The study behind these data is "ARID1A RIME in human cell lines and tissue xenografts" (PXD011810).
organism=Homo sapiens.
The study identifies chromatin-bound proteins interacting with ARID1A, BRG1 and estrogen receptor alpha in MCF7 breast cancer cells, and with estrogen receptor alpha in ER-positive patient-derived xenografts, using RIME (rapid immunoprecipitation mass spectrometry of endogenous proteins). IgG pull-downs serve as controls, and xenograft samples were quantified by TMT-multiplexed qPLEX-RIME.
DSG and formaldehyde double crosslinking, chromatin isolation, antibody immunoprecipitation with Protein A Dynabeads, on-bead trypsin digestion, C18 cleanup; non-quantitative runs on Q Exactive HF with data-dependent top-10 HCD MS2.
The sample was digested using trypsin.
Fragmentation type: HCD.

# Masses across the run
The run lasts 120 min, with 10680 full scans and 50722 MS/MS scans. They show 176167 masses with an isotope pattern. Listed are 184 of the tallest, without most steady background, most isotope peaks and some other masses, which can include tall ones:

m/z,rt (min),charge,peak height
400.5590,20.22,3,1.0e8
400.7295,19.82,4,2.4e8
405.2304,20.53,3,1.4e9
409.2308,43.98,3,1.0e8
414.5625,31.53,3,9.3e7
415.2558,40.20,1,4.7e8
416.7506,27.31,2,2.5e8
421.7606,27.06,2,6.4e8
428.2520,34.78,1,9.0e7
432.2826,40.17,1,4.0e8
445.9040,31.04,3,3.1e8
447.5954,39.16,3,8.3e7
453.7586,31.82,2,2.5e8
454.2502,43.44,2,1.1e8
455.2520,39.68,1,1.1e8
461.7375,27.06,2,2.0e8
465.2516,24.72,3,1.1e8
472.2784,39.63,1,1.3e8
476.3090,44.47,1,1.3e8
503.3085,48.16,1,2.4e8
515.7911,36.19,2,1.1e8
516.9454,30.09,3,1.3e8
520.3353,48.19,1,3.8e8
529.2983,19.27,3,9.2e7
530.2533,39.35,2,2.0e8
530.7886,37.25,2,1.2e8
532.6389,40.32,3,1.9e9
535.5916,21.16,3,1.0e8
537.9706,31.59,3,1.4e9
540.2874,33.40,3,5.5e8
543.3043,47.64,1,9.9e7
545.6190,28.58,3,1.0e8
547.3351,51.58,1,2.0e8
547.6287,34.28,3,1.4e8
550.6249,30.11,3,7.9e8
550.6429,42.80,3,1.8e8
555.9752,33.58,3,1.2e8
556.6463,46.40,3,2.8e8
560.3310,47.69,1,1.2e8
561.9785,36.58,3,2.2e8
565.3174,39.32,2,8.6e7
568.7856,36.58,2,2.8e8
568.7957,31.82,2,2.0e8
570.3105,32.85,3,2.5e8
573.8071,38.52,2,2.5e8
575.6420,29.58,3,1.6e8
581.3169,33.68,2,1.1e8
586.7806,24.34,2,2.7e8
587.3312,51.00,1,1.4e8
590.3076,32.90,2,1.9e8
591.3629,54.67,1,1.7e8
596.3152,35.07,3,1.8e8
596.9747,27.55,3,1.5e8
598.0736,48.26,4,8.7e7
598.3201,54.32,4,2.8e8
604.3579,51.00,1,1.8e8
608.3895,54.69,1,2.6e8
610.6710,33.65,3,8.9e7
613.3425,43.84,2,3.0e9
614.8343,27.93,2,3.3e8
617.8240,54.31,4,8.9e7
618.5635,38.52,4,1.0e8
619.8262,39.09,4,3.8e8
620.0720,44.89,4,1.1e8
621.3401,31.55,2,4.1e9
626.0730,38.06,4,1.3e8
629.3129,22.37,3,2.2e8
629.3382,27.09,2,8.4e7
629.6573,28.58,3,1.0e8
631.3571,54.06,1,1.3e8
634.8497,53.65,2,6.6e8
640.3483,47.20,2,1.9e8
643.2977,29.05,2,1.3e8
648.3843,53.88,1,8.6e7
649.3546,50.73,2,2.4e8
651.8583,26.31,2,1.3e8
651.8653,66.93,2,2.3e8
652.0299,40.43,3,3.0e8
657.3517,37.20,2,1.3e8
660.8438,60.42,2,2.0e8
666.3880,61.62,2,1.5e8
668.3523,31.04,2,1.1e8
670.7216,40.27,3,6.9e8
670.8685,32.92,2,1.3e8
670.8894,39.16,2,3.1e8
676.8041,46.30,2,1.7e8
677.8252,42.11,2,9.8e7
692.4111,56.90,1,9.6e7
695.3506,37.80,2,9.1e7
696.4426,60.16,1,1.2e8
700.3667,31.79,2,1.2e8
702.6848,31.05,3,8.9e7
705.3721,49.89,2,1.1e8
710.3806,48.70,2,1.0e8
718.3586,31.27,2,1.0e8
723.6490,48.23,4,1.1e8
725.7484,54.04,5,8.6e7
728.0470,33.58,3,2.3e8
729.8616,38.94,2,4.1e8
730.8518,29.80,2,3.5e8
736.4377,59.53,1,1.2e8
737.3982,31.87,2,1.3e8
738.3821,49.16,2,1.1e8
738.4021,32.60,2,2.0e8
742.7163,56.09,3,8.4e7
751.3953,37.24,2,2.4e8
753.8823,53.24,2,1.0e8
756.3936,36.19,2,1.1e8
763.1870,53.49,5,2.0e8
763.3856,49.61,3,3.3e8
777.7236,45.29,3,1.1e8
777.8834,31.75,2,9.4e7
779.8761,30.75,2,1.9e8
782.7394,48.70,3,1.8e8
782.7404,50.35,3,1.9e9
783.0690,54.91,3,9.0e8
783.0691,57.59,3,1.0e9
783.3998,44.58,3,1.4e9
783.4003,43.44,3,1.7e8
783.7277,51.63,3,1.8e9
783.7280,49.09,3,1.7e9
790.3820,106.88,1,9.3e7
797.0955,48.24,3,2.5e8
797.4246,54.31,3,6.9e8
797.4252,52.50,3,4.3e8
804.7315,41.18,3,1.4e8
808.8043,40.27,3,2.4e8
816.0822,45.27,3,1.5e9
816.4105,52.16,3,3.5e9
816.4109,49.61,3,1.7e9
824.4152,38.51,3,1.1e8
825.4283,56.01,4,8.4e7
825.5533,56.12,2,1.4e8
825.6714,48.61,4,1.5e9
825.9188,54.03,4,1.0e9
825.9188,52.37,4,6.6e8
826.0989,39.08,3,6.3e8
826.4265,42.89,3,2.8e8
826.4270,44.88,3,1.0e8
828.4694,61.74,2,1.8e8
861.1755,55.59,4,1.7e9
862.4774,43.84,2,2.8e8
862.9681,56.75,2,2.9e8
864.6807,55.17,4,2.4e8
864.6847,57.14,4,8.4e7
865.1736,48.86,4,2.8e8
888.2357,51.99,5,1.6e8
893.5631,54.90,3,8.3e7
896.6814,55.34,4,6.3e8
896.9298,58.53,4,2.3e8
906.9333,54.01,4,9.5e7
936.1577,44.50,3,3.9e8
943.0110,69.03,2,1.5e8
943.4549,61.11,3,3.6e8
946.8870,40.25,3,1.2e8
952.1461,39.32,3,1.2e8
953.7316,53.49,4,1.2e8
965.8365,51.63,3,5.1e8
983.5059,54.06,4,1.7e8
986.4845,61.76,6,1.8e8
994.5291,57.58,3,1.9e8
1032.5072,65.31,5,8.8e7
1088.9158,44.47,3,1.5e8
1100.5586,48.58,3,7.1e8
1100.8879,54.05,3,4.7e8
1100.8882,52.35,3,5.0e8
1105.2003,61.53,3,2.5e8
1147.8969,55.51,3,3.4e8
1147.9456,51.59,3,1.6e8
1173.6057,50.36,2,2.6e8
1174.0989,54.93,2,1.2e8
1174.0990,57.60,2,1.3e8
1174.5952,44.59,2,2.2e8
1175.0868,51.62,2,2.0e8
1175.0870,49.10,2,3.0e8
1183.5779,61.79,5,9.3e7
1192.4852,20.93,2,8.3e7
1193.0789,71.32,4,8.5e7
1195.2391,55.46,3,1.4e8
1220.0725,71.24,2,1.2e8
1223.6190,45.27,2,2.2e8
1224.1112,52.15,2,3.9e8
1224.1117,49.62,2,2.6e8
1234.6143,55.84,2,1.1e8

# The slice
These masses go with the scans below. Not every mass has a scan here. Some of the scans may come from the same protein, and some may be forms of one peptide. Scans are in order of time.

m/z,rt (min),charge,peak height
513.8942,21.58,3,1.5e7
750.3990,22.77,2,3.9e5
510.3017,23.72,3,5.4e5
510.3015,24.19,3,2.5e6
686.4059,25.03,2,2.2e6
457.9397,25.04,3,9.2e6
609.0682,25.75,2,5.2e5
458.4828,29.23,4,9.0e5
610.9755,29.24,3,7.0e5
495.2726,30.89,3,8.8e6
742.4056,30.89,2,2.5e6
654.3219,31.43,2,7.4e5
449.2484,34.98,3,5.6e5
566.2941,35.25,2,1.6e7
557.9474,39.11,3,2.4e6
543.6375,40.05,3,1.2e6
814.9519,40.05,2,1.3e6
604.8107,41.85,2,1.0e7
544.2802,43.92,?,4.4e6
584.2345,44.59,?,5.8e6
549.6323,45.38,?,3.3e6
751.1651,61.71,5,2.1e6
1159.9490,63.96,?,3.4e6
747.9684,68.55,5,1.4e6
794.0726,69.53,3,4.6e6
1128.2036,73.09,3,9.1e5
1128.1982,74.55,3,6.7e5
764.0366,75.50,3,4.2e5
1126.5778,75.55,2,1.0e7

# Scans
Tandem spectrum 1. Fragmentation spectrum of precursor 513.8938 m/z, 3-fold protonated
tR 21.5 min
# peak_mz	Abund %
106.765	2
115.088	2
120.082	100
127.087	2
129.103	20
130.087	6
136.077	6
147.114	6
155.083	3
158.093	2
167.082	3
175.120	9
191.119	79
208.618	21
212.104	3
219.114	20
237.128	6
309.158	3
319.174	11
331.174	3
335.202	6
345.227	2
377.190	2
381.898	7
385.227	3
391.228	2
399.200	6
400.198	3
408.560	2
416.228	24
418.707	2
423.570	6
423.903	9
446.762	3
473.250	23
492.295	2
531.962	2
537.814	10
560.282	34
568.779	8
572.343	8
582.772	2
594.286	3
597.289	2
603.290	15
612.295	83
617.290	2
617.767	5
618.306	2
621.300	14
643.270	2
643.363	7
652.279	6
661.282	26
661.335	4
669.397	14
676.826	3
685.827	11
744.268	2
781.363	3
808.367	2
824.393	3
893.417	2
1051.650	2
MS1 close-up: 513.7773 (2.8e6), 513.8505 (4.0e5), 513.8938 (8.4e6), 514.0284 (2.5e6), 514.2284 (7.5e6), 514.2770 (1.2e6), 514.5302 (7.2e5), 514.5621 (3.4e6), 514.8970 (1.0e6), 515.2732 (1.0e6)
Rank 1: AFSSRS(ph)YTSGPGSR
Est. probability: 75%
Could also be: AFSS(ph)RSYTSGPGSR - 25%
The doubt is over which residue is modified.
Interpreted peaks for the leading candidate: 120.082 is imm. F, 127.087 is int(GP-28), 136.077 is imm. Y, 155.083 is int(GP), 158.093 is y1-17, 175.120 is y1, 191.119 is a2, 208.618 is y4^2, 212.104 is int(GPG), 219.114 is b2, 237.128 is y5^2, 319.174 is y3, 331.174 is int(SSR), 399.200 is y4-17, 416.228 is y4, 473.250 is y5, 560.282 is y6, 568.779 is y11-98^2, 612.295 is y12-98^2, 617.767 is y11^2, 618.306 is b6-98, 652.279 is y12-18^2, 661.282 is y12^2, 661.335 is y7, 685.827 is y13-98^2, 781.363 is b7-98, 824.393 is y8, 893.417 is y9-98

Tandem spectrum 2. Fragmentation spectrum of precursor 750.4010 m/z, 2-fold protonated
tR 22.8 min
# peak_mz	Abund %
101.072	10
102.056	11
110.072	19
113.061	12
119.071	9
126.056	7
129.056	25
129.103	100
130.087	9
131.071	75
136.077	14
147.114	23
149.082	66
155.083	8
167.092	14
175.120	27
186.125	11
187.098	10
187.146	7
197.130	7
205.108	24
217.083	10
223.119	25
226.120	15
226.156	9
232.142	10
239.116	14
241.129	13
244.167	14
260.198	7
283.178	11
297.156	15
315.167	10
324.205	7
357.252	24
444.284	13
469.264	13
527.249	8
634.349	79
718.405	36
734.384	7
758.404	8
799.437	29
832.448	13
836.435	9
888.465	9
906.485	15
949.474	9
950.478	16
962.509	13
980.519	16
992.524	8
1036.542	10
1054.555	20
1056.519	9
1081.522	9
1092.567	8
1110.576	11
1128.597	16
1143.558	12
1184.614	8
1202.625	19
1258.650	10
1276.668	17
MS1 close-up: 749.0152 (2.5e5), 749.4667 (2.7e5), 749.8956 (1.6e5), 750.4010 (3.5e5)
Rank 1: VPRENM(ox)EAISPLK
Est. probability: 90%
Interpreted peaks: 102.056 is imm. E, 129.103 is y1-18, 130.087 is y1-17, 147.114 is y1, 197.130 is b2, 260.198 is y2, 357.252 is y3, 444.284 is y4, 718.405 is p-64^2, 992.524 is b9-64, 1056.519 is b9, 1143.558 is b10

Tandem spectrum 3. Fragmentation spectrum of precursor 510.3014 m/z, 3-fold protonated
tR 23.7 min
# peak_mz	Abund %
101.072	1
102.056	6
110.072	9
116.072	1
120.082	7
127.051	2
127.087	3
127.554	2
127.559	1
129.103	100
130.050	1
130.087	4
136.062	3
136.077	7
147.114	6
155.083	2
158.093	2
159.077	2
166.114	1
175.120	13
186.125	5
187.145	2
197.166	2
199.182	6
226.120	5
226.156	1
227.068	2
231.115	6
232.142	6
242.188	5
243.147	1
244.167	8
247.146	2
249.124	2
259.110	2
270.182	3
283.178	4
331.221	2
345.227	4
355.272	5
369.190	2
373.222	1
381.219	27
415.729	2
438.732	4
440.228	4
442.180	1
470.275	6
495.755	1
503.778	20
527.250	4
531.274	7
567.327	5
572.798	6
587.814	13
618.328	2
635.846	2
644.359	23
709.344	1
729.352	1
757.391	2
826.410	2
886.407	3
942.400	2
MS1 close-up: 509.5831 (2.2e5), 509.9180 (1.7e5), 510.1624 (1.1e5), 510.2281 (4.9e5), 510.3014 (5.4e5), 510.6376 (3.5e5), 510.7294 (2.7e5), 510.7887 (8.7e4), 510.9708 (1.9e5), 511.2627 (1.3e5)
Rank 1: LKLIANN(deam)TTVERR
Est. probability: 95%
Interpreted peaks: 102.056 is imm. E, 158.093 is y1-17, 166.114 is y2^2, 175.120 is y1, 242.188 is b2, 331.221 is y2, 355.272 is b3, 381.219 is y6^2, 438.732 is y7^2, 495.755 is y8^2, 531.274 is y9^2, 587.814 is y10^2, 635.846 is y11-17^2, 644.359 is y11^2

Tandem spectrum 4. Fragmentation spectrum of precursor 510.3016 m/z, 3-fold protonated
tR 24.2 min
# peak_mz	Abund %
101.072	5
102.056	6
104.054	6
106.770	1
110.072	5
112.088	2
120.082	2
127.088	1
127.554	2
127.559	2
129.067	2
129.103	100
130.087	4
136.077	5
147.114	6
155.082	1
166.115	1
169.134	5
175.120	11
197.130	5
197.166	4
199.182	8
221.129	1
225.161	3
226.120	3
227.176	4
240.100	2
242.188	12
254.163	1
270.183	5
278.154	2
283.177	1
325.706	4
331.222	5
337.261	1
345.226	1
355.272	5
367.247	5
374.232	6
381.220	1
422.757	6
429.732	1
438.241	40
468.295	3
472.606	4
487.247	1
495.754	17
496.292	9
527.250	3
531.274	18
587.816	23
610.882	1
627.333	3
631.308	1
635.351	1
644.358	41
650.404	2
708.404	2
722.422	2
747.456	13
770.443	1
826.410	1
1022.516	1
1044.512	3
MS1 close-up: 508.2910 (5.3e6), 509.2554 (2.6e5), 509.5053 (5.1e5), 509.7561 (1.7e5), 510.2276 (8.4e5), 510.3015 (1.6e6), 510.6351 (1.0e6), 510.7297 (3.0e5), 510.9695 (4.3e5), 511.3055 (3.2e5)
Same precursor as scan 3. A modification may sit on another residue here, which would move the fragments between the two sites. Recurring here: scan 3's y1, y2, y2^2, y6^2, y8^2, y9^2, y10^2 and y11^2.
Rank 1: LKLIAN(deam)NTTVERR
Est. probability: 95%
Interpreted peaks: 102.056 is imm. E, 112.088 is imm. R-17, 166.115 is y2^2, 169.134 is b3-18^2, 175.120 is y1, 199.182 is int(LI-28), 225.161 is b2-17, 227.176 is int(LI), 242.188 is b2, 331.222 is y2, 337.261 is b3-18, 355.272 is b3, 381.220 is y6^2, 429.732 is y7-17^2, 438.241 is y7^2, 472.606 is y12^3, 495.754 is y8^2, 531.274 is y9^2, 587.816 is y10^2, 635.351 is y11-18^2, 644.358 is y11^2, 708.404 is y12^2, 1044.512 is y9-17

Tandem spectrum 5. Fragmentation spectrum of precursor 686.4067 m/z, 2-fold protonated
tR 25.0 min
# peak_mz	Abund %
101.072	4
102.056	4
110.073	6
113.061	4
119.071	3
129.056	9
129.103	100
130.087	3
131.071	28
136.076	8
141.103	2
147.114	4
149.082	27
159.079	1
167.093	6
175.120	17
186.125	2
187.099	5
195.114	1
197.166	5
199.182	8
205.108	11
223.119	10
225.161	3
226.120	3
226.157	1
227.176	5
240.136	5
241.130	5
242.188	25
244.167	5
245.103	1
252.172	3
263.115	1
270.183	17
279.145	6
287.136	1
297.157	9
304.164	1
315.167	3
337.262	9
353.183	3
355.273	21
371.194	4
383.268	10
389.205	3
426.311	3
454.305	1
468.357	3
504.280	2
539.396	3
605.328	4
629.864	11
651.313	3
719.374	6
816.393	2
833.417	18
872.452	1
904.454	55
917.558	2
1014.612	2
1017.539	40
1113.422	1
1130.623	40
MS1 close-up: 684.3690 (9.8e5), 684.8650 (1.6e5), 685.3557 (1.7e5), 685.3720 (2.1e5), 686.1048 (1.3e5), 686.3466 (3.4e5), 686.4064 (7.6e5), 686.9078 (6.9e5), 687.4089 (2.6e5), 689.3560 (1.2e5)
Compared with scan 3, this peptide measures about 157.08 Da lighter. Shared peaks include scan 3's b2, b3 and y1.
Rank 1: LKLIANNTTVER
Est. probability: 99%
Interpreted peaks: 102.056 is imm. E, 175.120 is y1, 199.182 is int(LI-28), 225.161 is b2-17, 227.176 is int(LI), 242.188 is b2, 287.136 is y2-17, 304.164 is y2, 337.262 is b3-18, 355.273 is b3, 426.311 is int(KLIA), 468.357 is b4, 504.280 is y4, 539.396 is b5, 605.328 is y5, 629.864 is y11^2, 719.374 is y6, 816.393 is y7-17, 833.417 is y7, 904.454 is y8, 1017.539 is y9, 1130.623 is y10

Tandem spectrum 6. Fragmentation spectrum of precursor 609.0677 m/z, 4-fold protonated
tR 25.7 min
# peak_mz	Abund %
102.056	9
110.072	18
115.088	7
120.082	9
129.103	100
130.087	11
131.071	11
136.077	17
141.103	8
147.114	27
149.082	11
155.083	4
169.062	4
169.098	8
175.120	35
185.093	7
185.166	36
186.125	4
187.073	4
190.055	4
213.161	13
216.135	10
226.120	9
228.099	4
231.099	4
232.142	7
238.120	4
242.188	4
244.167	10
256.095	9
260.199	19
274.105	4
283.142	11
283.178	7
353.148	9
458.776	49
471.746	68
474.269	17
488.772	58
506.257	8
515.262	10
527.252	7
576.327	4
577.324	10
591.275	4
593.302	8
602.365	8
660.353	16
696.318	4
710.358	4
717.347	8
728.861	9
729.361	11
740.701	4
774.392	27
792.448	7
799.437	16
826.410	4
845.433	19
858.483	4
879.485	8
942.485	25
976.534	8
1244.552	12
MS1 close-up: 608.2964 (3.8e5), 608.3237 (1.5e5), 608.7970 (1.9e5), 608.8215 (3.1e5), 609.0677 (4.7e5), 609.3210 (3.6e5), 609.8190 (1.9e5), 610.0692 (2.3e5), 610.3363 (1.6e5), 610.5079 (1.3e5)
Rank 1: VLSKEFHLNESGDPSSKSTEIK as its M+1 isotope
Est. probability: 90%
Interpreted peaks: 102.056 is imm. E, 110.072 is imm. H, 120.082 is imm. F, 129.103 is y1-18, 130.087 is y1-17, 147.114 is y1, 185.166 is a2, 213.161 is b2, 242.188 is y2-18, 256.095 is int(ESG-18), 260.199 is y2, 274.105 is int(ESG), 488.772 is y9^2, 577.324 is y5, 728.861 is b13^2, 729.361 is b13^2 M+1, 740.701 is y20^3, 792.448 is y7, 879.485 is y8, 976.534 is y9

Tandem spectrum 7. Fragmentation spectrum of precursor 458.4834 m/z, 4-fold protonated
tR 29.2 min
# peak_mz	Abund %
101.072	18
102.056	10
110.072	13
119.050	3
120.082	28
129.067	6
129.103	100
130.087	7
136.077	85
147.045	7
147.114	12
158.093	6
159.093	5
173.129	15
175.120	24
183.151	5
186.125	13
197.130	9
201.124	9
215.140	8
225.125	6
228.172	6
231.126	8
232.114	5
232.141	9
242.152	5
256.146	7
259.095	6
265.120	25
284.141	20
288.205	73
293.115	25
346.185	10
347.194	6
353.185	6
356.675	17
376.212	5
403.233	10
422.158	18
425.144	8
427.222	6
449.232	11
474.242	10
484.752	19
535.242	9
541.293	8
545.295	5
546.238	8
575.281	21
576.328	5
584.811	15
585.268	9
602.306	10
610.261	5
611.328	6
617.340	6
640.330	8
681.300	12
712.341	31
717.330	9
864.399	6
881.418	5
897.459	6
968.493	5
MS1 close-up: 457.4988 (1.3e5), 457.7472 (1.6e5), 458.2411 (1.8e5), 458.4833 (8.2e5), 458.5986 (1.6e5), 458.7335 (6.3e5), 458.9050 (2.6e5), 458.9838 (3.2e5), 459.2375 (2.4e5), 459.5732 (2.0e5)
Rank 1: YEELQSLAGKHGDDLR
Est. probability: 99%
Interpreted peaks: 101.072 is imm. Q, 102.056 is imm. E, 110.072 is imm. H, 129.067 is int(AG), 136.077 is imm. Y, 158.093 is y1-17, 173.129 is int(SL-28), 175.120 is y1, 186.125 is int(GK), 201.124 is int(SL), 242.152 is int(LQ), 259.095 is int(EE), 265.120 is a2, 288.205 is y2, 293.115 is b2, 356.675 is y6^2, 403.233 is y3, 422.158 is b3, 425.144 is int(HGDD), 449.232 is y8^2, 484.752 is y9^2, 535.242 is b4, 541.293 is y10^2, 575.281 is y5, 584.811 is y11^2, 640.330 is y12-17^2, 712.341 is y6, 897.459 is y8, 968.493 is y9
Apparently also in the isolation window: KVPWFDQQNGR/3 at m/z 458.90, with 228.172 is b2, 232.141 is y2, 346.185 is y3, 474.242 is y4, 602.306 is y5, 717.330 is y6, 864.399 is y7

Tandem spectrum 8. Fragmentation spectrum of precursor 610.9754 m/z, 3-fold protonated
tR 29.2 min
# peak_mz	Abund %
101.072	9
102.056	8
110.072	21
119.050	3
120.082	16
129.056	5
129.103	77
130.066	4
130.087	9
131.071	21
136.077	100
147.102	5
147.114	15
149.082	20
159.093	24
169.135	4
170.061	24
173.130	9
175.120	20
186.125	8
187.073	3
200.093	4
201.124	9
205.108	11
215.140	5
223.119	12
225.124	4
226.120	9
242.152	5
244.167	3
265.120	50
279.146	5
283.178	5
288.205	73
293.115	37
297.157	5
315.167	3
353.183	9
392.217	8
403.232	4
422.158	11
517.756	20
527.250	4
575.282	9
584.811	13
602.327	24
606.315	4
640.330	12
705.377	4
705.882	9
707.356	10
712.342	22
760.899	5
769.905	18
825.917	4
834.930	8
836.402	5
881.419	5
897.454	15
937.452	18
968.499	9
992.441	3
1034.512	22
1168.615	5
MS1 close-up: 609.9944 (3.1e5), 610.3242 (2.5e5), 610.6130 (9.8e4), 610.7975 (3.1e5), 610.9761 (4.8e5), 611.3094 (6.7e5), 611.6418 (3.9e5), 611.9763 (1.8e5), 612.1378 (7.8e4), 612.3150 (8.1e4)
The same neutral mass as scan 7, in a different charge state and at about the same time. The peaks in common include scan 7's y1, y2, y3, y5, y6, y8, y9 and y11^2.
Rank 1: YEELQSLAGKHGDDLR
Est. probability: 99%
Interpreted peaks: 101.072 is imm. Q, 102.056 is imm. E, 110.072 is imm. H, 136.077 is imm. Y, 173.130 is int(SL-28), 175.120 is y1, 186.125 is int(GK), 201.124 is int(SL), 242.152 is int(LQ), 265.120 is a2, 288.205 is y2, 293.115 is b2, 403.232 is y3, 422.158 is b3, 575.282 is y5, 584.811 is y11^2, 640.330 is y12-17^2, 705.377 is y13^2, 712.342 is y6, 760.899 is y14-18^2, 769.905 is y14^2, 825.917 is y15-17^2, 897.454 is y8, 968.499 is y9, 1168.615 is y11

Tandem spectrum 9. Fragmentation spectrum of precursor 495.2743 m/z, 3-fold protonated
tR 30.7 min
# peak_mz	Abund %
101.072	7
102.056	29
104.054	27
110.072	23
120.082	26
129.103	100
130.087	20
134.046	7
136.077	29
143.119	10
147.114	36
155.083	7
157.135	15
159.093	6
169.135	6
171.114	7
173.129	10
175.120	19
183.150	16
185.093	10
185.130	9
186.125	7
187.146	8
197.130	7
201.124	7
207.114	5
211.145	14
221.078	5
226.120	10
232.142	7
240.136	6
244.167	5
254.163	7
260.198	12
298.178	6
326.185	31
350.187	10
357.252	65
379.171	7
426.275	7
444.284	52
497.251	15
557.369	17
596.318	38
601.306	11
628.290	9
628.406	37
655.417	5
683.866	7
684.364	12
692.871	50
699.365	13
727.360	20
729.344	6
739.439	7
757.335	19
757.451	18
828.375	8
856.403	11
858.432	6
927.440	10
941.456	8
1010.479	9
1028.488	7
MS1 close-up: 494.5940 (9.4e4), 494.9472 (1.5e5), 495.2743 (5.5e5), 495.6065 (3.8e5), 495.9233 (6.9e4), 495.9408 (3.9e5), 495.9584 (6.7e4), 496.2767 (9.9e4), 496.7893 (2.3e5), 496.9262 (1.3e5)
Relative to scan 2, this peptide measures about 15.99 Da lighter. Recurring here: scan 2's b2, y1, y2, y3 and y4.
Rank 1: VPRENMEAISPLK
Est. probability: 99%
Interpreted peaks: 102.056 is imm. E, 104.054 is imm. M, 129.103 is y1-18, 130.087 is y1-17, 147.114 is y1, 157.135 is int(AI-28), 169.135 is a2, 173.129 is int(IS-28), 183.150 is int(PL-28), 185.093 is int(SP), 185.130 is int(AI), 197.130 is b2, 201.124 is int(IS), 211.145 is int(PL), 254.163 is int(PR), 260.198 is y2, 298.178 is int(ISP), 357.252 is y3, 426.275 is y4-18, 444.284 is y4, 497.251 is int(PREN), 557.369 is y5, 596.318 is b5, 628.290 is int(PRENM), 628.406 is y6, 683.866 is y12-18^2, 684.364 is y12-17^2, 692.871 is y12^2, 699.365 is a6, 727.360 is b6, 739.439 is y7-18, 757.335 is int(PRENME), 757.451 is y7, 856.403 is b7, 927.440 is b8

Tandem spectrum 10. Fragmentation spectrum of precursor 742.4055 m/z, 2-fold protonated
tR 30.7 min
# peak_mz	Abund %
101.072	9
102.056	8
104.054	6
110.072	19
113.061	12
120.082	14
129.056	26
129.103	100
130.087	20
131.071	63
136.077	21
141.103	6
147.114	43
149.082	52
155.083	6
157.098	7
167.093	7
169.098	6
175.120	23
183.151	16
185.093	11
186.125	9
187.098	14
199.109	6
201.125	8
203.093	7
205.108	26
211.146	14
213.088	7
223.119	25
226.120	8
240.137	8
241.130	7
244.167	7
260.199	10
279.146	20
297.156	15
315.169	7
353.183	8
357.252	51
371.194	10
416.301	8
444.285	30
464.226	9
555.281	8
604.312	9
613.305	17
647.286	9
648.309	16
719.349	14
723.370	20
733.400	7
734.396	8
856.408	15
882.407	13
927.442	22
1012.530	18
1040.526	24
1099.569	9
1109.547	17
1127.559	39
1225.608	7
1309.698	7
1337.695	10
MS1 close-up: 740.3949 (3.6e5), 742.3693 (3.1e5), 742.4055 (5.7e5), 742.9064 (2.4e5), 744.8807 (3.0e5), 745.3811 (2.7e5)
The same neutral mass as scan 9, in a different charge state and at about the same time. The peaks in common include scan 9's b7, b8, y1, y2, y3 and y4.
Rank 1: VPRENMEAISPLK
Est. probability: 99%
Interpreted peaks: 102.056 is imm. E, 104.054 is imm. M, 129.103 is y1-18, 130.087 is y1-17, 147.114 is y1, 260.199 is y2, 357.252 is y3, 444.285 is y4, 464.226 is b8^2, 555.281 is b10-18^2, 733.400 is p-18^2, 856.408 is b7, 927.442 is b8, 1012.530 is a9, 1040.526 is b9, 1099.569 is a10, 1109.547 is b10-18, 1127.559 is b10, 1309.698 is a12, 1337.695 is b12

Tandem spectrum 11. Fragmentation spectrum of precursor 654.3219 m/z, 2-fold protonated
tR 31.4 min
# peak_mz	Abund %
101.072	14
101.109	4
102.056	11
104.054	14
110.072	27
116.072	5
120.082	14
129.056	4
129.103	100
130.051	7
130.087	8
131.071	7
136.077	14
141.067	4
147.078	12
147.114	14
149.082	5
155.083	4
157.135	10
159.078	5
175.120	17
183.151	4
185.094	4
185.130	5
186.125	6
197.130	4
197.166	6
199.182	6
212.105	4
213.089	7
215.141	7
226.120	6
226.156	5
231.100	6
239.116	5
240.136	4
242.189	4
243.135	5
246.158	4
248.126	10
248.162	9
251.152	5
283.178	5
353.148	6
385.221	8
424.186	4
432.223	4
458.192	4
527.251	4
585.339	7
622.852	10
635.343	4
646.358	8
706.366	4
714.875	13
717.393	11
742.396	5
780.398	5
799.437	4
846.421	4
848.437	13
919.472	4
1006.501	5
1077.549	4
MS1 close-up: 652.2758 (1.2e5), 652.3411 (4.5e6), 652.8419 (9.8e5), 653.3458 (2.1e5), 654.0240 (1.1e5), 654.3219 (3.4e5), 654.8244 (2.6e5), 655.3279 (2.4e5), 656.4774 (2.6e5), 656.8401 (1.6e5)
Rank 1: ETASAMATLGEAR
Est. probability: 99%
Interpreted peaks: 102.056 is a1, 104.054 is imm. M, 175.120 is y1, 213.089 is b2-18, 231.100 is b2, 246.158 is y2, 432.223 is y4, 646.358 is y6, 717.393 is y7, 848.437 is y8, 919.472 is y9, 1006.501 is y10, 1077.549 is y11

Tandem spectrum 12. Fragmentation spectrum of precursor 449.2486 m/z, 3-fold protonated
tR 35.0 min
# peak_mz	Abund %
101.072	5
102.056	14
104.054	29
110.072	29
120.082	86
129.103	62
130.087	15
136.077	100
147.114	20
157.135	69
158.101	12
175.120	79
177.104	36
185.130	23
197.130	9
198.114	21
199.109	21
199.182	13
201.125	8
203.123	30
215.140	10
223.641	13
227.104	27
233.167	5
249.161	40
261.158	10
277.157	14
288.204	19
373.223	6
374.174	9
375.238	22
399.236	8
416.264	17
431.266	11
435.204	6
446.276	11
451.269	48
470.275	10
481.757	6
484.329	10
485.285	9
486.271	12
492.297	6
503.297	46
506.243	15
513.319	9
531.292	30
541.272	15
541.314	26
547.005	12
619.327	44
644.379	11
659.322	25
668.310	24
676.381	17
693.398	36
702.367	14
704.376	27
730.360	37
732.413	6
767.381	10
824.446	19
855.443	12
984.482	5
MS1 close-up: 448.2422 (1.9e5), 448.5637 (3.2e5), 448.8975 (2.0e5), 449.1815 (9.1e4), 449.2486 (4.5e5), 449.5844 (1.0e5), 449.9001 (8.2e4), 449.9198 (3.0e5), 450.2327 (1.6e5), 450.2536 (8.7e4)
Rank 1: LREMEALQSLR
Est. probability: 99%
Interpreted peaks: 101.072 is imm. Q, 102.056 is imm. E, 104.054 is imm. M, 175.120 is y1, 288.204 is y2, 375.238 is y3, 399.236 is b3, 485.285 is y4-18, 486.271 is y4-17, 503.297 is y4, 659.322 is b5, 702.367 is a6, 730.360 is b6

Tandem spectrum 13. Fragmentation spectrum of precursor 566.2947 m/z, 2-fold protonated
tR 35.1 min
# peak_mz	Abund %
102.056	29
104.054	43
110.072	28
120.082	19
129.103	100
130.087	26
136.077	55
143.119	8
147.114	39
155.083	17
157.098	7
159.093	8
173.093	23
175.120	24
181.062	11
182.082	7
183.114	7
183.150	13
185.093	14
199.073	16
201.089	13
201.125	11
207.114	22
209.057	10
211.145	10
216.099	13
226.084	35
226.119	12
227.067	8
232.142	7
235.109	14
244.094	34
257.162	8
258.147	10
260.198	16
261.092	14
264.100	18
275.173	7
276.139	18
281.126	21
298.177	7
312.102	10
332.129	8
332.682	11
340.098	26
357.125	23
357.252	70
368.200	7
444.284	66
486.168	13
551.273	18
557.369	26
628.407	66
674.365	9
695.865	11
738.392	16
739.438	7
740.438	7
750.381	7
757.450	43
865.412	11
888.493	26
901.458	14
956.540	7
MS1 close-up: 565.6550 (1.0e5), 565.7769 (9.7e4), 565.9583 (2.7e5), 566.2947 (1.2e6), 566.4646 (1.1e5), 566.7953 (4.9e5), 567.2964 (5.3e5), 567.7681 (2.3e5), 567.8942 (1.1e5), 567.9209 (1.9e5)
Against scan 10, the neutral mass is about 352.22 Da lighter. The peaks in common include scan 10's y1, y2, y3 and y4.
Rank 1: ENMEAISPLK
Est. probability: 99%
Interpreted peaks: 102.056 is a1, 104.054 is imm. M, 129.103 is y1-18, 130.087 is y1-17, 147.114 is y1, 157.098 is int(SP-28), 173.093 is int(EA-28), 183.114 is int(IS-18), 183.150 is int(PL-28), 185.093 is int(SP), 201.089 is int(EA), 201.125 is int(IS), 211.145 is int(PL), 216.099 is a2, 226.084 is b2-18, 227.067 is b2-17, 244.094 is b2, 260.198 is y2, 261.092 is int(ME), 298.177 is int(ISP), 332.129 is int(MEA), 357.125 is b3-18, 357.252 is y3, 444.284 is y4, 486.168 is b4-18, 557.369 is y5, 628.407 is y6, 739.438 is y7-18, 757.450 is y7, 888.493 is y8

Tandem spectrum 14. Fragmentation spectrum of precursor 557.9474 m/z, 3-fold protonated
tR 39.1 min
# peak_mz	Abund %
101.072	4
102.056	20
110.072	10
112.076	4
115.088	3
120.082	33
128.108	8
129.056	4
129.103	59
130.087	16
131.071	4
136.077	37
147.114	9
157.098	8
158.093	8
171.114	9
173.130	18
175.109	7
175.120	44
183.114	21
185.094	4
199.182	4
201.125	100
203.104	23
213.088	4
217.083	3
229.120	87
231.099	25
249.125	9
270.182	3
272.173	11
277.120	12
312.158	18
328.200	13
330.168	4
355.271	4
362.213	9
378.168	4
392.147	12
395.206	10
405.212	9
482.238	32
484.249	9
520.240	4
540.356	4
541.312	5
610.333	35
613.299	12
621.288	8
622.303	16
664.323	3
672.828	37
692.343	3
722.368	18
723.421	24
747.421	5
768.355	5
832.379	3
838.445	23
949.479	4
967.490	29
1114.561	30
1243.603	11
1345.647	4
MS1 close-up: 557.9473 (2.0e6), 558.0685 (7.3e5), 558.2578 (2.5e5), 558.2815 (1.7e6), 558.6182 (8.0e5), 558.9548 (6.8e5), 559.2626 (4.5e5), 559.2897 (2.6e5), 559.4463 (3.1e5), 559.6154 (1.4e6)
Rank 1: VEVTEFEDIKSGYR
Est. probability: 99%
Interpreted peaks: 102.056 is imm. E, 120.082 is imm. F, 136.077 is imm. Y, 158.093 is y1-17, 175.120 is y1, 201.125 is a2, 203.104 is int(TE-28), 213.088 is int(TE-18), 229.120 is b2, 231.099 is int(TE), 249.125 is int(EF-28), 277.120 is int(EF), 312.158 is int(EVT-18), 330.168 is int(EVT), 362.213 is y6^2, 378.168 is int(TEF), 392.147 is int(FED), 395.206 is y3, 482.238 is y4, 484.249 is y8^2, 610.333 is y5, 613.299 is y10-18^2, 622.303 is y10^2, 672.828 is y11^2, 722.368 is y12^2, 723.421 is y6, 838.445 is y7, 949.479 is y8-18, 967.490 is y8, 1114.561 is y9, 1243.603 is y10

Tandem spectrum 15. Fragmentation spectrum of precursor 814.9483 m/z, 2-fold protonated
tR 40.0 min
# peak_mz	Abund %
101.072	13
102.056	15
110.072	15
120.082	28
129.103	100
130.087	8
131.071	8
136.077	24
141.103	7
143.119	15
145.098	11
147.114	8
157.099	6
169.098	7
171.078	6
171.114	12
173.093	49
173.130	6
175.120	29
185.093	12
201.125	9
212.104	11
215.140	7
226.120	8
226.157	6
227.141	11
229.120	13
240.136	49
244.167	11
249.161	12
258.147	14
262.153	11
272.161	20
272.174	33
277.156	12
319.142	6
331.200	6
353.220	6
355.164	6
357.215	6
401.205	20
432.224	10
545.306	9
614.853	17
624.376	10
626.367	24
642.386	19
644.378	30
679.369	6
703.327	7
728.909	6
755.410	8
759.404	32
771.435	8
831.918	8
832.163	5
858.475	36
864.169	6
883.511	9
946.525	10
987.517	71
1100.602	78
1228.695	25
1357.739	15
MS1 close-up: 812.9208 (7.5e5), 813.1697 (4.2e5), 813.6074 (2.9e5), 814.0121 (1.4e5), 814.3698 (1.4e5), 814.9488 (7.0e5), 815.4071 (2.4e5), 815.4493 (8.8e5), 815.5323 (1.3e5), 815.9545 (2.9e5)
Rank 1: TAVEKLEVDVIQER
Est. probability: 99%
Interpreted peaks: 101.072 is imm. Q, 102.056 is imm. E, 143.119 is int(AV-28), 145.098 is a2, 171.114 is int(AV), 173.093 is b2, 175.120 is y1, 201.125 is int(VE-28), 229.120 is int(VE), 240.136 is int(EK-18), 244.167 is a3, 258.147 is int(EK), 272.161 is b3, 357.215 is int(VEK), 401.205 is b4, 432.224 is y3, 545.306 is y4, 614.853 is y10^2, 624.376 is b6-18, 626.367 is y5-18, 642.386 is b6, 644.378 is y5, 679.369 is y11^2, 728.909 is y12^2, 759.404 is y6, 771.435 is b7, 858.475 is y7, 987.517 is y8, 1100.602 is y9, 1228.695 is y10, 1357.739 is y11

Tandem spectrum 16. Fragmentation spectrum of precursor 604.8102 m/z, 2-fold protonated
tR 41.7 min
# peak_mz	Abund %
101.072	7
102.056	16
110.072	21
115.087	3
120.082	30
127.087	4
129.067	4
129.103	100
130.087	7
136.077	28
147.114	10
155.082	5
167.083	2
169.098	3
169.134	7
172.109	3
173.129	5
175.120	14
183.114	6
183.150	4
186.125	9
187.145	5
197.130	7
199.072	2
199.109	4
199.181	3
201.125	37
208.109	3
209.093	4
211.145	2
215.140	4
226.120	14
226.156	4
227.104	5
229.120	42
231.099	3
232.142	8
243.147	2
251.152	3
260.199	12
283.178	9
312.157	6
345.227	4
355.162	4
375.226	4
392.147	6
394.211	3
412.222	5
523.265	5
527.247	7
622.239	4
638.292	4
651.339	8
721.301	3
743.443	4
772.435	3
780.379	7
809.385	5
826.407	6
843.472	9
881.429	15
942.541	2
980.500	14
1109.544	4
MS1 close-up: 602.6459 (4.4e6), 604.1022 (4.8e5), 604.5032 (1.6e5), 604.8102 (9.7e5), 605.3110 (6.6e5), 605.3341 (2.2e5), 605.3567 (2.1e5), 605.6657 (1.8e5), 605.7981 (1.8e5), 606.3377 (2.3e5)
Relative to scan 14, the neutral mass is about 463.21 Da lighter. Shared peaks include that scan's b2. Shifted by that mass: that scan's y5 to 147.114 (y1 here), y6 to 260.199 (y2 here), y7 to 375.226 (y3 here), y9 to 651.339 (y5 here), y10 to 780.379 (y6 here).
Rank 1: VEVTEFEDIK
Est. probability: 99%
Interpreted peaks: 102.056 is imm. E, 120.082 is imm. F, 129.103 is y1-18, 130.087 is y1-17, 147.114 is y1, 201.125 is a2, 229.120 is b2, 260.199 is y2, 375.226 is y3, 392.147 is int(FED), 651.339 is y5, 780.379 is y6, 881.429 is y7, 980.500 is y8, 1109.544 is y9

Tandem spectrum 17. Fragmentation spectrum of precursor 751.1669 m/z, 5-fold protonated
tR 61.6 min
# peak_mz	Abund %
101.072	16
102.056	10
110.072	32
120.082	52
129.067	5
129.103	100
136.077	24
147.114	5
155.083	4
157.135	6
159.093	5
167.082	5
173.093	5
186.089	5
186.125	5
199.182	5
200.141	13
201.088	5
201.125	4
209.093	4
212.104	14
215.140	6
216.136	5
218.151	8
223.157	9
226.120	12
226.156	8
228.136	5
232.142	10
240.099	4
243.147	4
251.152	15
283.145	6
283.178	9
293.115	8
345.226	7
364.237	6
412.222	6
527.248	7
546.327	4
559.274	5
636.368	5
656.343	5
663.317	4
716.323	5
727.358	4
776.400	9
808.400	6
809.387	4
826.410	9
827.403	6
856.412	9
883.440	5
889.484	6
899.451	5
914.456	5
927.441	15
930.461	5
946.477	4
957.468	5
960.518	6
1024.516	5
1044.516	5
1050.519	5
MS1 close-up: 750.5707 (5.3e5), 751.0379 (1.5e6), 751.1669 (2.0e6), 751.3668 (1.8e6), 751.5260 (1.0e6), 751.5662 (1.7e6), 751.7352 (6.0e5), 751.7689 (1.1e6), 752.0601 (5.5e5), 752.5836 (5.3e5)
Rank 1: VPRENMEAISPLKN(deam)GM(ox)VEDWDSFQAILDHTYK as its M+1 isotope
Est. probability: 75%
Could also be: VPRENMEAISPLKNGM(ox)VEDWDSFQAILDHTYK as its M+2 isotope - 10%
The extra dalton could be deamidation or an isotope peak.
Interpreted peaks for the leading candidate: 101.072 is imm. Q, 102.056 is imm. E, 110.072 is imm. H, 120.082 is imm. F, 129.103 is y1-18, 136.077 is imm. Y, 147.114 is y1, 159.093 is imm. W, 663.317 is y5, 727.358 is b6, 776.400 is y6, 856.412 is b7, 889.484 is y7, 899.451 is a8, 927.441 is b8, 960.518 is y8

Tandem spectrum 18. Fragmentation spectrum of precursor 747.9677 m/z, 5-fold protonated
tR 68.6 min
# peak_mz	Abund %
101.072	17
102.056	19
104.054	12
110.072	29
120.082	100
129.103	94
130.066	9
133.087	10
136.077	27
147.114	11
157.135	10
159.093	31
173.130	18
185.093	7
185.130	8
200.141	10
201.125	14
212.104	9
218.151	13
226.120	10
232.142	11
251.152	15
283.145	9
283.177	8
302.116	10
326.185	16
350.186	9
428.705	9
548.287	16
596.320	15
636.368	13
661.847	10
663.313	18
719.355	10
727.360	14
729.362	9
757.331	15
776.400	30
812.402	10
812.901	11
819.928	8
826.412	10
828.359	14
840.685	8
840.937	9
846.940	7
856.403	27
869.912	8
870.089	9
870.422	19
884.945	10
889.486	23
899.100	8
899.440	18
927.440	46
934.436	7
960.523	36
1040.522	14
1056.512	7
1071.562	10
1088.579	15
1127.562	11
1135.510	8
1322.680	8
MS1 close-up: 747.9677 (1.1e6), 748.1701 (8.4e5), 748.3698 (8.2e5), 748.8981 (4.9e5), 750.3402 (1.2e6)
Rank 1: VPRENMEAISPLKN(deam)GMVEDWDSFQAILDHTYK as its M+1 isotope
Est. probability: 90%
Interpreted peaks: 101.072 is imm. Q, 102.056 is imm. E, 104.054 is imm. M, 110.072 is imm. H, 120.082 is imm. F, 129.103 is y1-18, 136.077 is imm. Y, 147.114 is y1, 157.135 is int(AI-28), 159.093 is imm. W, 173.130 is int(IS-28), 185.093 is int(SP), 185.130 is int(AI), 201.125 is int(IS), 302.116 is int(DW), 428.705 is b7^2, 548.287 is y4, 596.320 is b5, 661.847 is y11^2, 663.313 is y5, 719.355 is y12^2, 727.360 is b6, 757.331 is int(PRENME), 776.400 is y6, 812.402 is y13^2, 812.901 is y13^2 M+1, 856.403 is b7, 869.912 is y14^2, 870.089 is y22^3, 870.422 is y22^3 M+1, 884.945 is b16^2, 889.486 is y7, 899.100 is y23^3, 899.440 is a8, 927.440 is b8, 934.436 is y15^2, 960.523 is y8, 1040.522 is b9, 1056.512 is b19^2, 1071.562 is y9-17, 1088.579 is y9, 1127.562 is b10, 1135.510 is y19^2, 1322.680 is y11

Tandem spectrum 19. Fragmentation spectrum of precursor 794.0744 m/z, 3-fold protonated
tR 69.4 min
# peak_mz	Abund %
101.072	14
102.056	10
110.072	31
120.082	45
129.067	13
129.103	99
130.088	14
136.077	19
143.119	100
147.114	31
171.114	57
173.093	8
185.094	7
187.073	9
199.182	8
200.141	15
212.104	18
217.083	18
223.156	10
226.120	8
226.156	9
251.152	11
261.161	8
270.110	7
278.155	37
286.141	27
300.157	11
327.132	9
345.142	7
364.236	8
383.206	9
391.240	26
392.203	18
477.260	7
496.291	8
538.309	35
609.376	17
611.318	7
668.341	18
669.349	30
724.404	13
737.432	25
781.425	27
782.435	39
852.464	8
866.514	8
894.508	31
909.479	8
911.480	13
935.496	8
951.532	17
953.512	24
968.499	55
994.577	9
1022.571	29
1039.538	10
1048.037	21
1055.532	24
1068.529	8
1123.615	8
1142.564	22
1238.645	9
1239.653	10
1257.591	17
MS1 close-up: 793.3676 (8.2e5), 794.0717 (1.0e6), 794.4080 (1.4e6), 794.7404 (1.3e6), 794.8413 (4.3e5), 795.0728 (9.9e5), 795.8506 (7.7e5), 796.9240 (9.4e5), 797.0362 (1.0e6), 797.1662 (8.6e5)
Rank 1: GLDPERIIGATDSSGELMFLMK
Est. probability: 99%
Interpreted peaks: 101.072 is int(GA-28), 102.056 is imm. E, 120.082 is imm. F, 129.067 is int(GA), 129.103 is y1-18, 130.088 is y1-17, 143.119 is a2, 147.114 is y1, 171.114 is b2, 173.093 is int(AT), 187.073 is int(GE), 217.083 is int(TD), 261.161 is int(FL), 278.155 is y2, 286.141 is b3, 300.157 is int(GEL), 345.142 is int(GATD), 383.206 is y6-17^2, 391.240 is y3, 392.203 is int(LMF), 496.291 is int(PERI), 538.309 is y4, 609.376 is int(PERII), 611.318 is b12-17^2, 668.341 is b6, 669.349 is y5, 781.425 is b7, 782.435 is y6, 866.514 is a8, 894.508 is b8, 911.480 is y7, 951.532 is b9, 968.499 is y8, 994.577 is a10, 1022.571 is b10, 1048.037 is y19^2, 1055.532 is y9, 1123.615 is b11, 1142.564 is y10, 1238.645 is b12, 1239.653 is b12 M+1, 1257.591 is y11

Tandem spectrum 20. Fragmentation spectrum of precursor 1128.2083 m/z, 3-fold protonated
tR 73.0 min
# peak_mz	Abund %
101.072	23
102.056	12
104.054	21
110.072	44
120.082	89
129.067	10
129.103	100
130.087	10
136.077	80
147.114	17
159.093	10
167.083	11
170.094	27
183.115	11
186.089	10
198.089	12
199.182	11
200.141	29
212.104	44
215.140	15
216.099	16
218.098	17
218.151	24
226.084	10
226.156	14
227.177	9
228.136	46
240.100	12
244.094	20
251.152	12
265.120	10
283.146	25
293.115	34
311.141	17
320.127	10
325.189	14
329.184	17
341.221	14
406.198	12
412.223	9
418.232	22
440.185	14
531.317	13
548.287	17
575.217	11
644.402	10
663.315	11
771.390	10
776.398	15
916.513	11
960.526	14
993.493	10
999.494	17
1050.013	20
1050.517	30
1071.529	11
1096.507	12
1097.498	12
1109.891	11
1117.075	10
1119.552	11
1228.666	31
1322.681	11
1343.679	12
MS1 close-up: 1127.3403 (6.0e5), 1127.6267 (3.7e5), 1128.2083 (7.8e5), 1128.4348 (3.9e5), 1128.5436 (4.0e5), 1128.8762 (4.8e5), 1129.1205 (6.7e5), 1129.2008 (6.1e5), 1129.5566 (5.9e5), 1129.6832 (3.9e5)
Rank 1: ENMEAISPLKNGMVEDWDSFQAILDHTYK as its M+1 isotope
Est. probability: 70%
Could also be: ENMEAISPLKN(deam)GMVEDWDSFQAILDHTYK - 20%
The extra dalton could be deamidation or an isotope peak.
Interpreted peaks for the leading candidate: 101.072 is imm. Q, 102.056 is a1, 104.054 is imm. M, 110.072 is imm. H, 120.082 is imm. F, 129.103 is y1-18, 130.087 is y1-17, 136.077 is imm. Y, 147.114 is y1, 159.093 is imm. W, 216.099 is a2, 226.084 is b2-18, 244.094 is b2, 548.287 is y4, 575.217 is b5, 663.315 is y5, 776.398 is y6, 960.526 is y8, 1322.681 is y11

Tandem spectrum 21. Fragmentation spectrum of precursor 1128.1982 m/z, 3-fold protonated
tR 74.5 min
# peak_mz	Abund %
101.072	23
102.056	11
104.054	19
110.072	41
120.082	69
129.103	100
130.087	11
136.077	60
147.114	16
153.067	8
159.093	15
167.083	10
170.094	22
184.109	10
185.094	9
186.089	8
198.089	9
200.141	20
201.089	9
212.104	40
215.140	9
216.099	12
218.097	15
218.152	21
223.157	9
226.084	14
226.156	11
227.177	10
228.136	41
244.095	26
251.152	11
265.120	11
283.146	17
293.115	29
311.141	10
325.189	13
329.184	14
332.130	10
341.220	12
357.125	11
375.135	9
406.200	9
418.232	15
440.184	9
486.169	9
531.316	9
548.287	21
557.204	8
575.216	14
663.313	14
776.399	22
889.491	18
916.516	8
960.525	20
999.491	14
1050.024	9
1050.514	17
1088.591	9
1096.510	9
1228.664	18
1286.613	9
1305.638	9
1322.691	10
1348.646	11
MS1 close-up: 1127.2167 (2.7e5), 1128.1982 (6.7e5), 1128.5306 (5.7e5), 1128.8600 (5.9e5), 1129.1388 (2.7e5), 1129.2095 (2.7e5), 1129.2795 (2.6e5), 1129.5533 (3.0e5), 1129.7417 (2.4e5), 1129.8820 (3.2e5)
Rank 1: ENMEAISPLKN(deam)GMVEDWDSFQAILDHTYK
Est. probability: 65%
Could also be: ENMEAISPLKNGMVEDWDSFQAILDHTYK as its M+1 isotope - 5%
The extra dalton could be deamidation or an isotope peak.
Interpreted peaks for the leading candidate: 101.072 is imm. Q, 102.056 is a1, 104.054 is imm. M, 110.072 is imm. H, 120.082 is imm. F, 129.103 is y1-18, 130.087 is y1-17, 136.077 is imm. Y, 147.114 is y1, 159.093 is imm. W, 167.083 is int(SP-18), 185.094 is int(SP), 201.089 is int(EA), 216.099 is a2, 226.084 is b2-18, 227.177 is int(IL), 244.095 is b2, 265.120 is int(TY), 332.130 is int(MEA), 357.125 is b3-18, 375.135 is b3, 486.169 is b4-18, 548.287 is y4, 557.204 is b5-18, 575.216 is b5, 663.313 is y5, 776.399 is y6, 889.491 is y7, 960.525 is y8, 1088.591 is y9, 1305.638 is y11-17, 1322.691 is y11

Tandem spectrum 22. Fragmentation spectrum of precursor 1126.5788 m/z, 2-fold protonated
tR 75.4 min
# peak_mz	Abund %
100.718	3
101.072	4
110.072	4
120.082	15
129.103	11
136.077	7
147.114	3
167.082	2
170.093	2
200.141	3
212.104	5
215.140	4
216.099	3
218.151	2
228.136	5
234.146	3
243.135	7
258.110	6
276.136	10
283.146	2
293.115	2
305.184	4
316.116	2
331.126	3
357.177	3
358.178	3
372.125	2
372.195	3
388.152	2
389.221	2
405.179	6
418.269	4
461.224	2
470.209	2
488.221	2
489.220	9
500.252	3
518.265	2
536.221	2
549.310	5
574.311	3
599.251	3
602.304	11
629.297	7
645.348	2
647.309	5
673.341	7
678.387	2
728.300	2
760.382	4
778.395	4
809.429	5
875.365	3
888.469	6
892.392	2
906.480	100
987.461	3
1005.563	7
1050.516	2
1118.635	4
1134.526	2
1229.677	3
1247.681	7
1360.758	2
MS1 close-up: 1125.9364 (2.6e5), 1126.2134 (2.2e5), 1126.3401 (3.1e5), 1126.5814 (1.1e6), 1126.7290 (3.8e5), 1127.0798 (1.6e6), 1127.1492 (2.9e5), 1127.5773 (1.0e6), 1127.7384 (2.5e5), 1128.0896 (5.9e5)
Rank 1: ELFQEMNIELVPPYMIASK
Est. probability: 99%
Interpreted peaks: 101.072 is imm. Q, 120.082 is imm. F, 129.103 is y1-18, 136.077 is imm. Y, 147.114 is y1, 200.141 is int(NI-28), 215.140 is a2, 228.136 is int(NI), 234.146 is y2, 243.135 is b2, 258.110 is int(QE), 276.136 is int(FQ), 305.184 is y3, 357.177 is int(NIE), 358.178 is int(PPY), 372.195 is b3-18, 389.221 is int(LFQ), 405.179 is int(FQE), 418.269 is y4, 488.221 is int(EMNI), 489.220 is int(PPYM), 500.252 is b4-18, 518.265 is b4, 536.221 is int(FQEM), 549.310 is y5, 602.304 is int(PPYMI), 629.297 is b5-18, 647.309 is b5, 673.341 is int(PPYMIA), 809.429 is y7, 875.365 is b7-17, 888.469 is y8-18, 892.392 is b7, 906.480 is y8, 987.461 is b8-18, 1118.635 is y10, 1134.526 is b9, 1229.677 is y11-18, 1247.681 is y11, 1360.758 is y12

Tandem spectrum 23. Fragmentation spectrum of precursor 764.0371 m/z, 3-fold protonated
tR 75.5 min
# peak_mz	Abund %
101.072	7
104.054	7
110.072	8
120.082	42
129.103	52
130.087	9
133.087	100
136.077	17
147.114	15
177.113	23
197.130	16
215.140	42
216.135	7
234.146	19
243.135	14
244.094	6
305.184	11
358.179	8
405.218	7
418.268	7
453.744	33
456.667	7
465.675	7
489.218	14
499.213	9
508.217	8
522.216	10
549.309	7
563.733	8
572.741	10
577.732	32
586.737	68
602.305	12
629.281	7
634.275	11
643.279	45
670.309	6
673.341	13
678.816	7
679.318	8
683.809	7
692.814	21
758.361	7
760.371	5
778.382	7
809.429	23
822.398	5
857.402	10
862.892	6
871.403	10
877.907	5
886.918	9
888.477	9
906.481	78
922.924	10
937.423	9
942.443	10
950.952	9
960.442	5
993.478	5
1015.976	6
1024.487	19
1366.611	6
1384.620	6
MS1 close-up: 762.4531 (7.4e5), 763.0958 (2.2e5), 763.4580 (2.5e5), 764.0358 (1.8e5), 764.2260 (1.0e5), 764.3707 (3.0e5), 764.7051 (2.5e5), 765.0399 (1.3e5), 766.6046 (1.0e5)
Relative to scan 22, this peptide measures about 37.95 Da heavier. Shared peaks include that scan's b2, y1, y2, y3, y4, y5, y7 and y8.
Rank 1: ELFQEMNIELVPPYMIASK plus a calcium ion in place of two protons (+37.947 Da), site not determined
Est. probability: 90%
Interpreted peaks: 101.072 is imm. Q, 104.054 is imm. M, 120.082 is imm. F, 129.103 is y1-18, 130.087 is y1-17, 136.077 is imm. Y, 147.114 is y1, 197.130 is int(VP), 215.140 is a2, 216.135 is y2-18, 234.146 is y2, 243.135 is b2, 305.184 is y3, 358.179 is int(PPY), 405.218 is y7^2, 418.268 is y4, 453.744 is y8^2, 489.218 is int(PPYM), 549.309 is y5, 602.305 is int(PPYMI), 673.341 is int(PPYMIA), 758.361 is p-17^3, 809.429 is y7, 886.918 is y15^2, 888.477 is y8-18, 906.481 is y8, 942.443 is y16-17^2, 950.952 is y16^2, 1015.976 is y17-17^2, 1024.487 is y17^2, 1366.611 is b11-18, 1384.620 is b11

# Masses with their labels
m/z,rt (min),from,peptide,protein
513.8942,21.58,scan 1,AFSSRS(ph)YTSGPGSR (site uncertain),KRT8 (or a close relative)
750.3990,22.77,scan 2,VPRENM(ox)EAISPLK,ACTL6A
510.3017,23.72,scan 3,LKLIANN(deam)TTVERR,ACTL6A
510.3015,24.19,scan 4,LKLIAN(deam)NTTVERR,ACTL6A
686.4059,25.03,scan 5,LKLIANNTTVER,ACTL6A
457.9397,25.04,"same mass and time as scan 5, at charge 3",LKLIANNTTVER,ACTL6A
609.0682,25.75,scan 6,VLSKEFHLNESGDPSSKSTEIK as its M+1 isotope,SET
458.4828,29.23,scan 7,YEELQSLAGKHGDDLR,KRT8 (or a close relative)
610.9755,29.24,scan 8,YEELQSLAGKHGDDLR,KRT8 (or a close relative)
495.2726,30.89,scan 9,VPRENMEAISPLK,ACTL6A
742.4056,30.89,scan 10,VPRENMEAISPLK,ACTL6A
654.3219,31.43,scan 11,ETASAMATLGEAR,KDM5B
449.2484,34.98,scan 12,LREMEALQSLR,KDM5B
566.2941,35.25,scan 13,ENMEAISPLK,ACTL6A
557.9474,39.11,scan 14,VEVTEFEDIKSGYR,SET (or a close relative)
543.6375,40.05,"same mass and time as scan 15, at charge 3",TAVEKLEVDVIQER,HMG20A
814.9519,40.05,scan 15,TAVEKLEVDVIQER,HMG20A
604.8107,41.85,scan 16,VEVTEFEDIK,SET (or a close relative)
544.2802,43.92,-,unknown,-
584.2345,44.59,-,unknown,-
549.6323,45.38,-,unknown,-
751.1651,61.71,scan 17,VPRENMEAISPLKN(deam)GM(ox)VEDWDSFQAILDHTYK as its M+1 isotope (uncertain),ACTL6A
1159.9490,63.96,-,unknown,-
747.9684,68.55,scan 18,VPRENMEAISPLKN(deam)GMVEDWDSFQAILDHTYK as its M+1 isotope,ACTL6A
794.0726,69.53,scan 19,GLDPERIIGATDSSGELMFLMK,CBX3
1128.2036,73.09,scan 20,ENMEAISPLKNGMVEDWDSFQAILDHTYK as its M+1 isotope (uncertain),ACTL6A
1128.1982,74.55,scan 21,ENMEAISPLKN(deam)GMVEDWDSFQAILDHTYK (uncertain),"ACTL6A, if the peptide is right"
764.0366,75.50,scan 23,ELFQEMNIELVPPYMIASK with a calcium ion in place of two protons (+37.947 Da); the site is not settled,ACTL6A
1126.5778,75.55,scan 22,ELFQEMNIELVPPYMIASK,ACTL6A

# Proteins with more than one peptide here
- Scans 1, 7 and 8: 2 peptides of Keratin, type II cytoskeletal 8 (KRT8, P05787). These scans cover residues 19-32 and 286-301 of its 483 residues.
- Scans 2, 3, 4, 5, 9, 10, 13, 17, 18, 20, 22 and 23: 7 peptides of Actin-like protein 6A (ACTL6A, O96019). These scans cover residues 77-108, 208-226 and 378-390 of its 429 residues. Scan 21 may belong here too.
- Scans 6, 14 and 16: 3 peptides of Protein SET (SET, Q01105). These scans cover residues 123-136 and 151-172 of its 290 residues. 2 of the peptides could also come from a close relative.
- Scans 11 and 12: 2 peptides of Lysine-specific demethylase 5B (KDM5B, Q9UGL1). These scans cover residues 1137-1160 of its 1544 residues.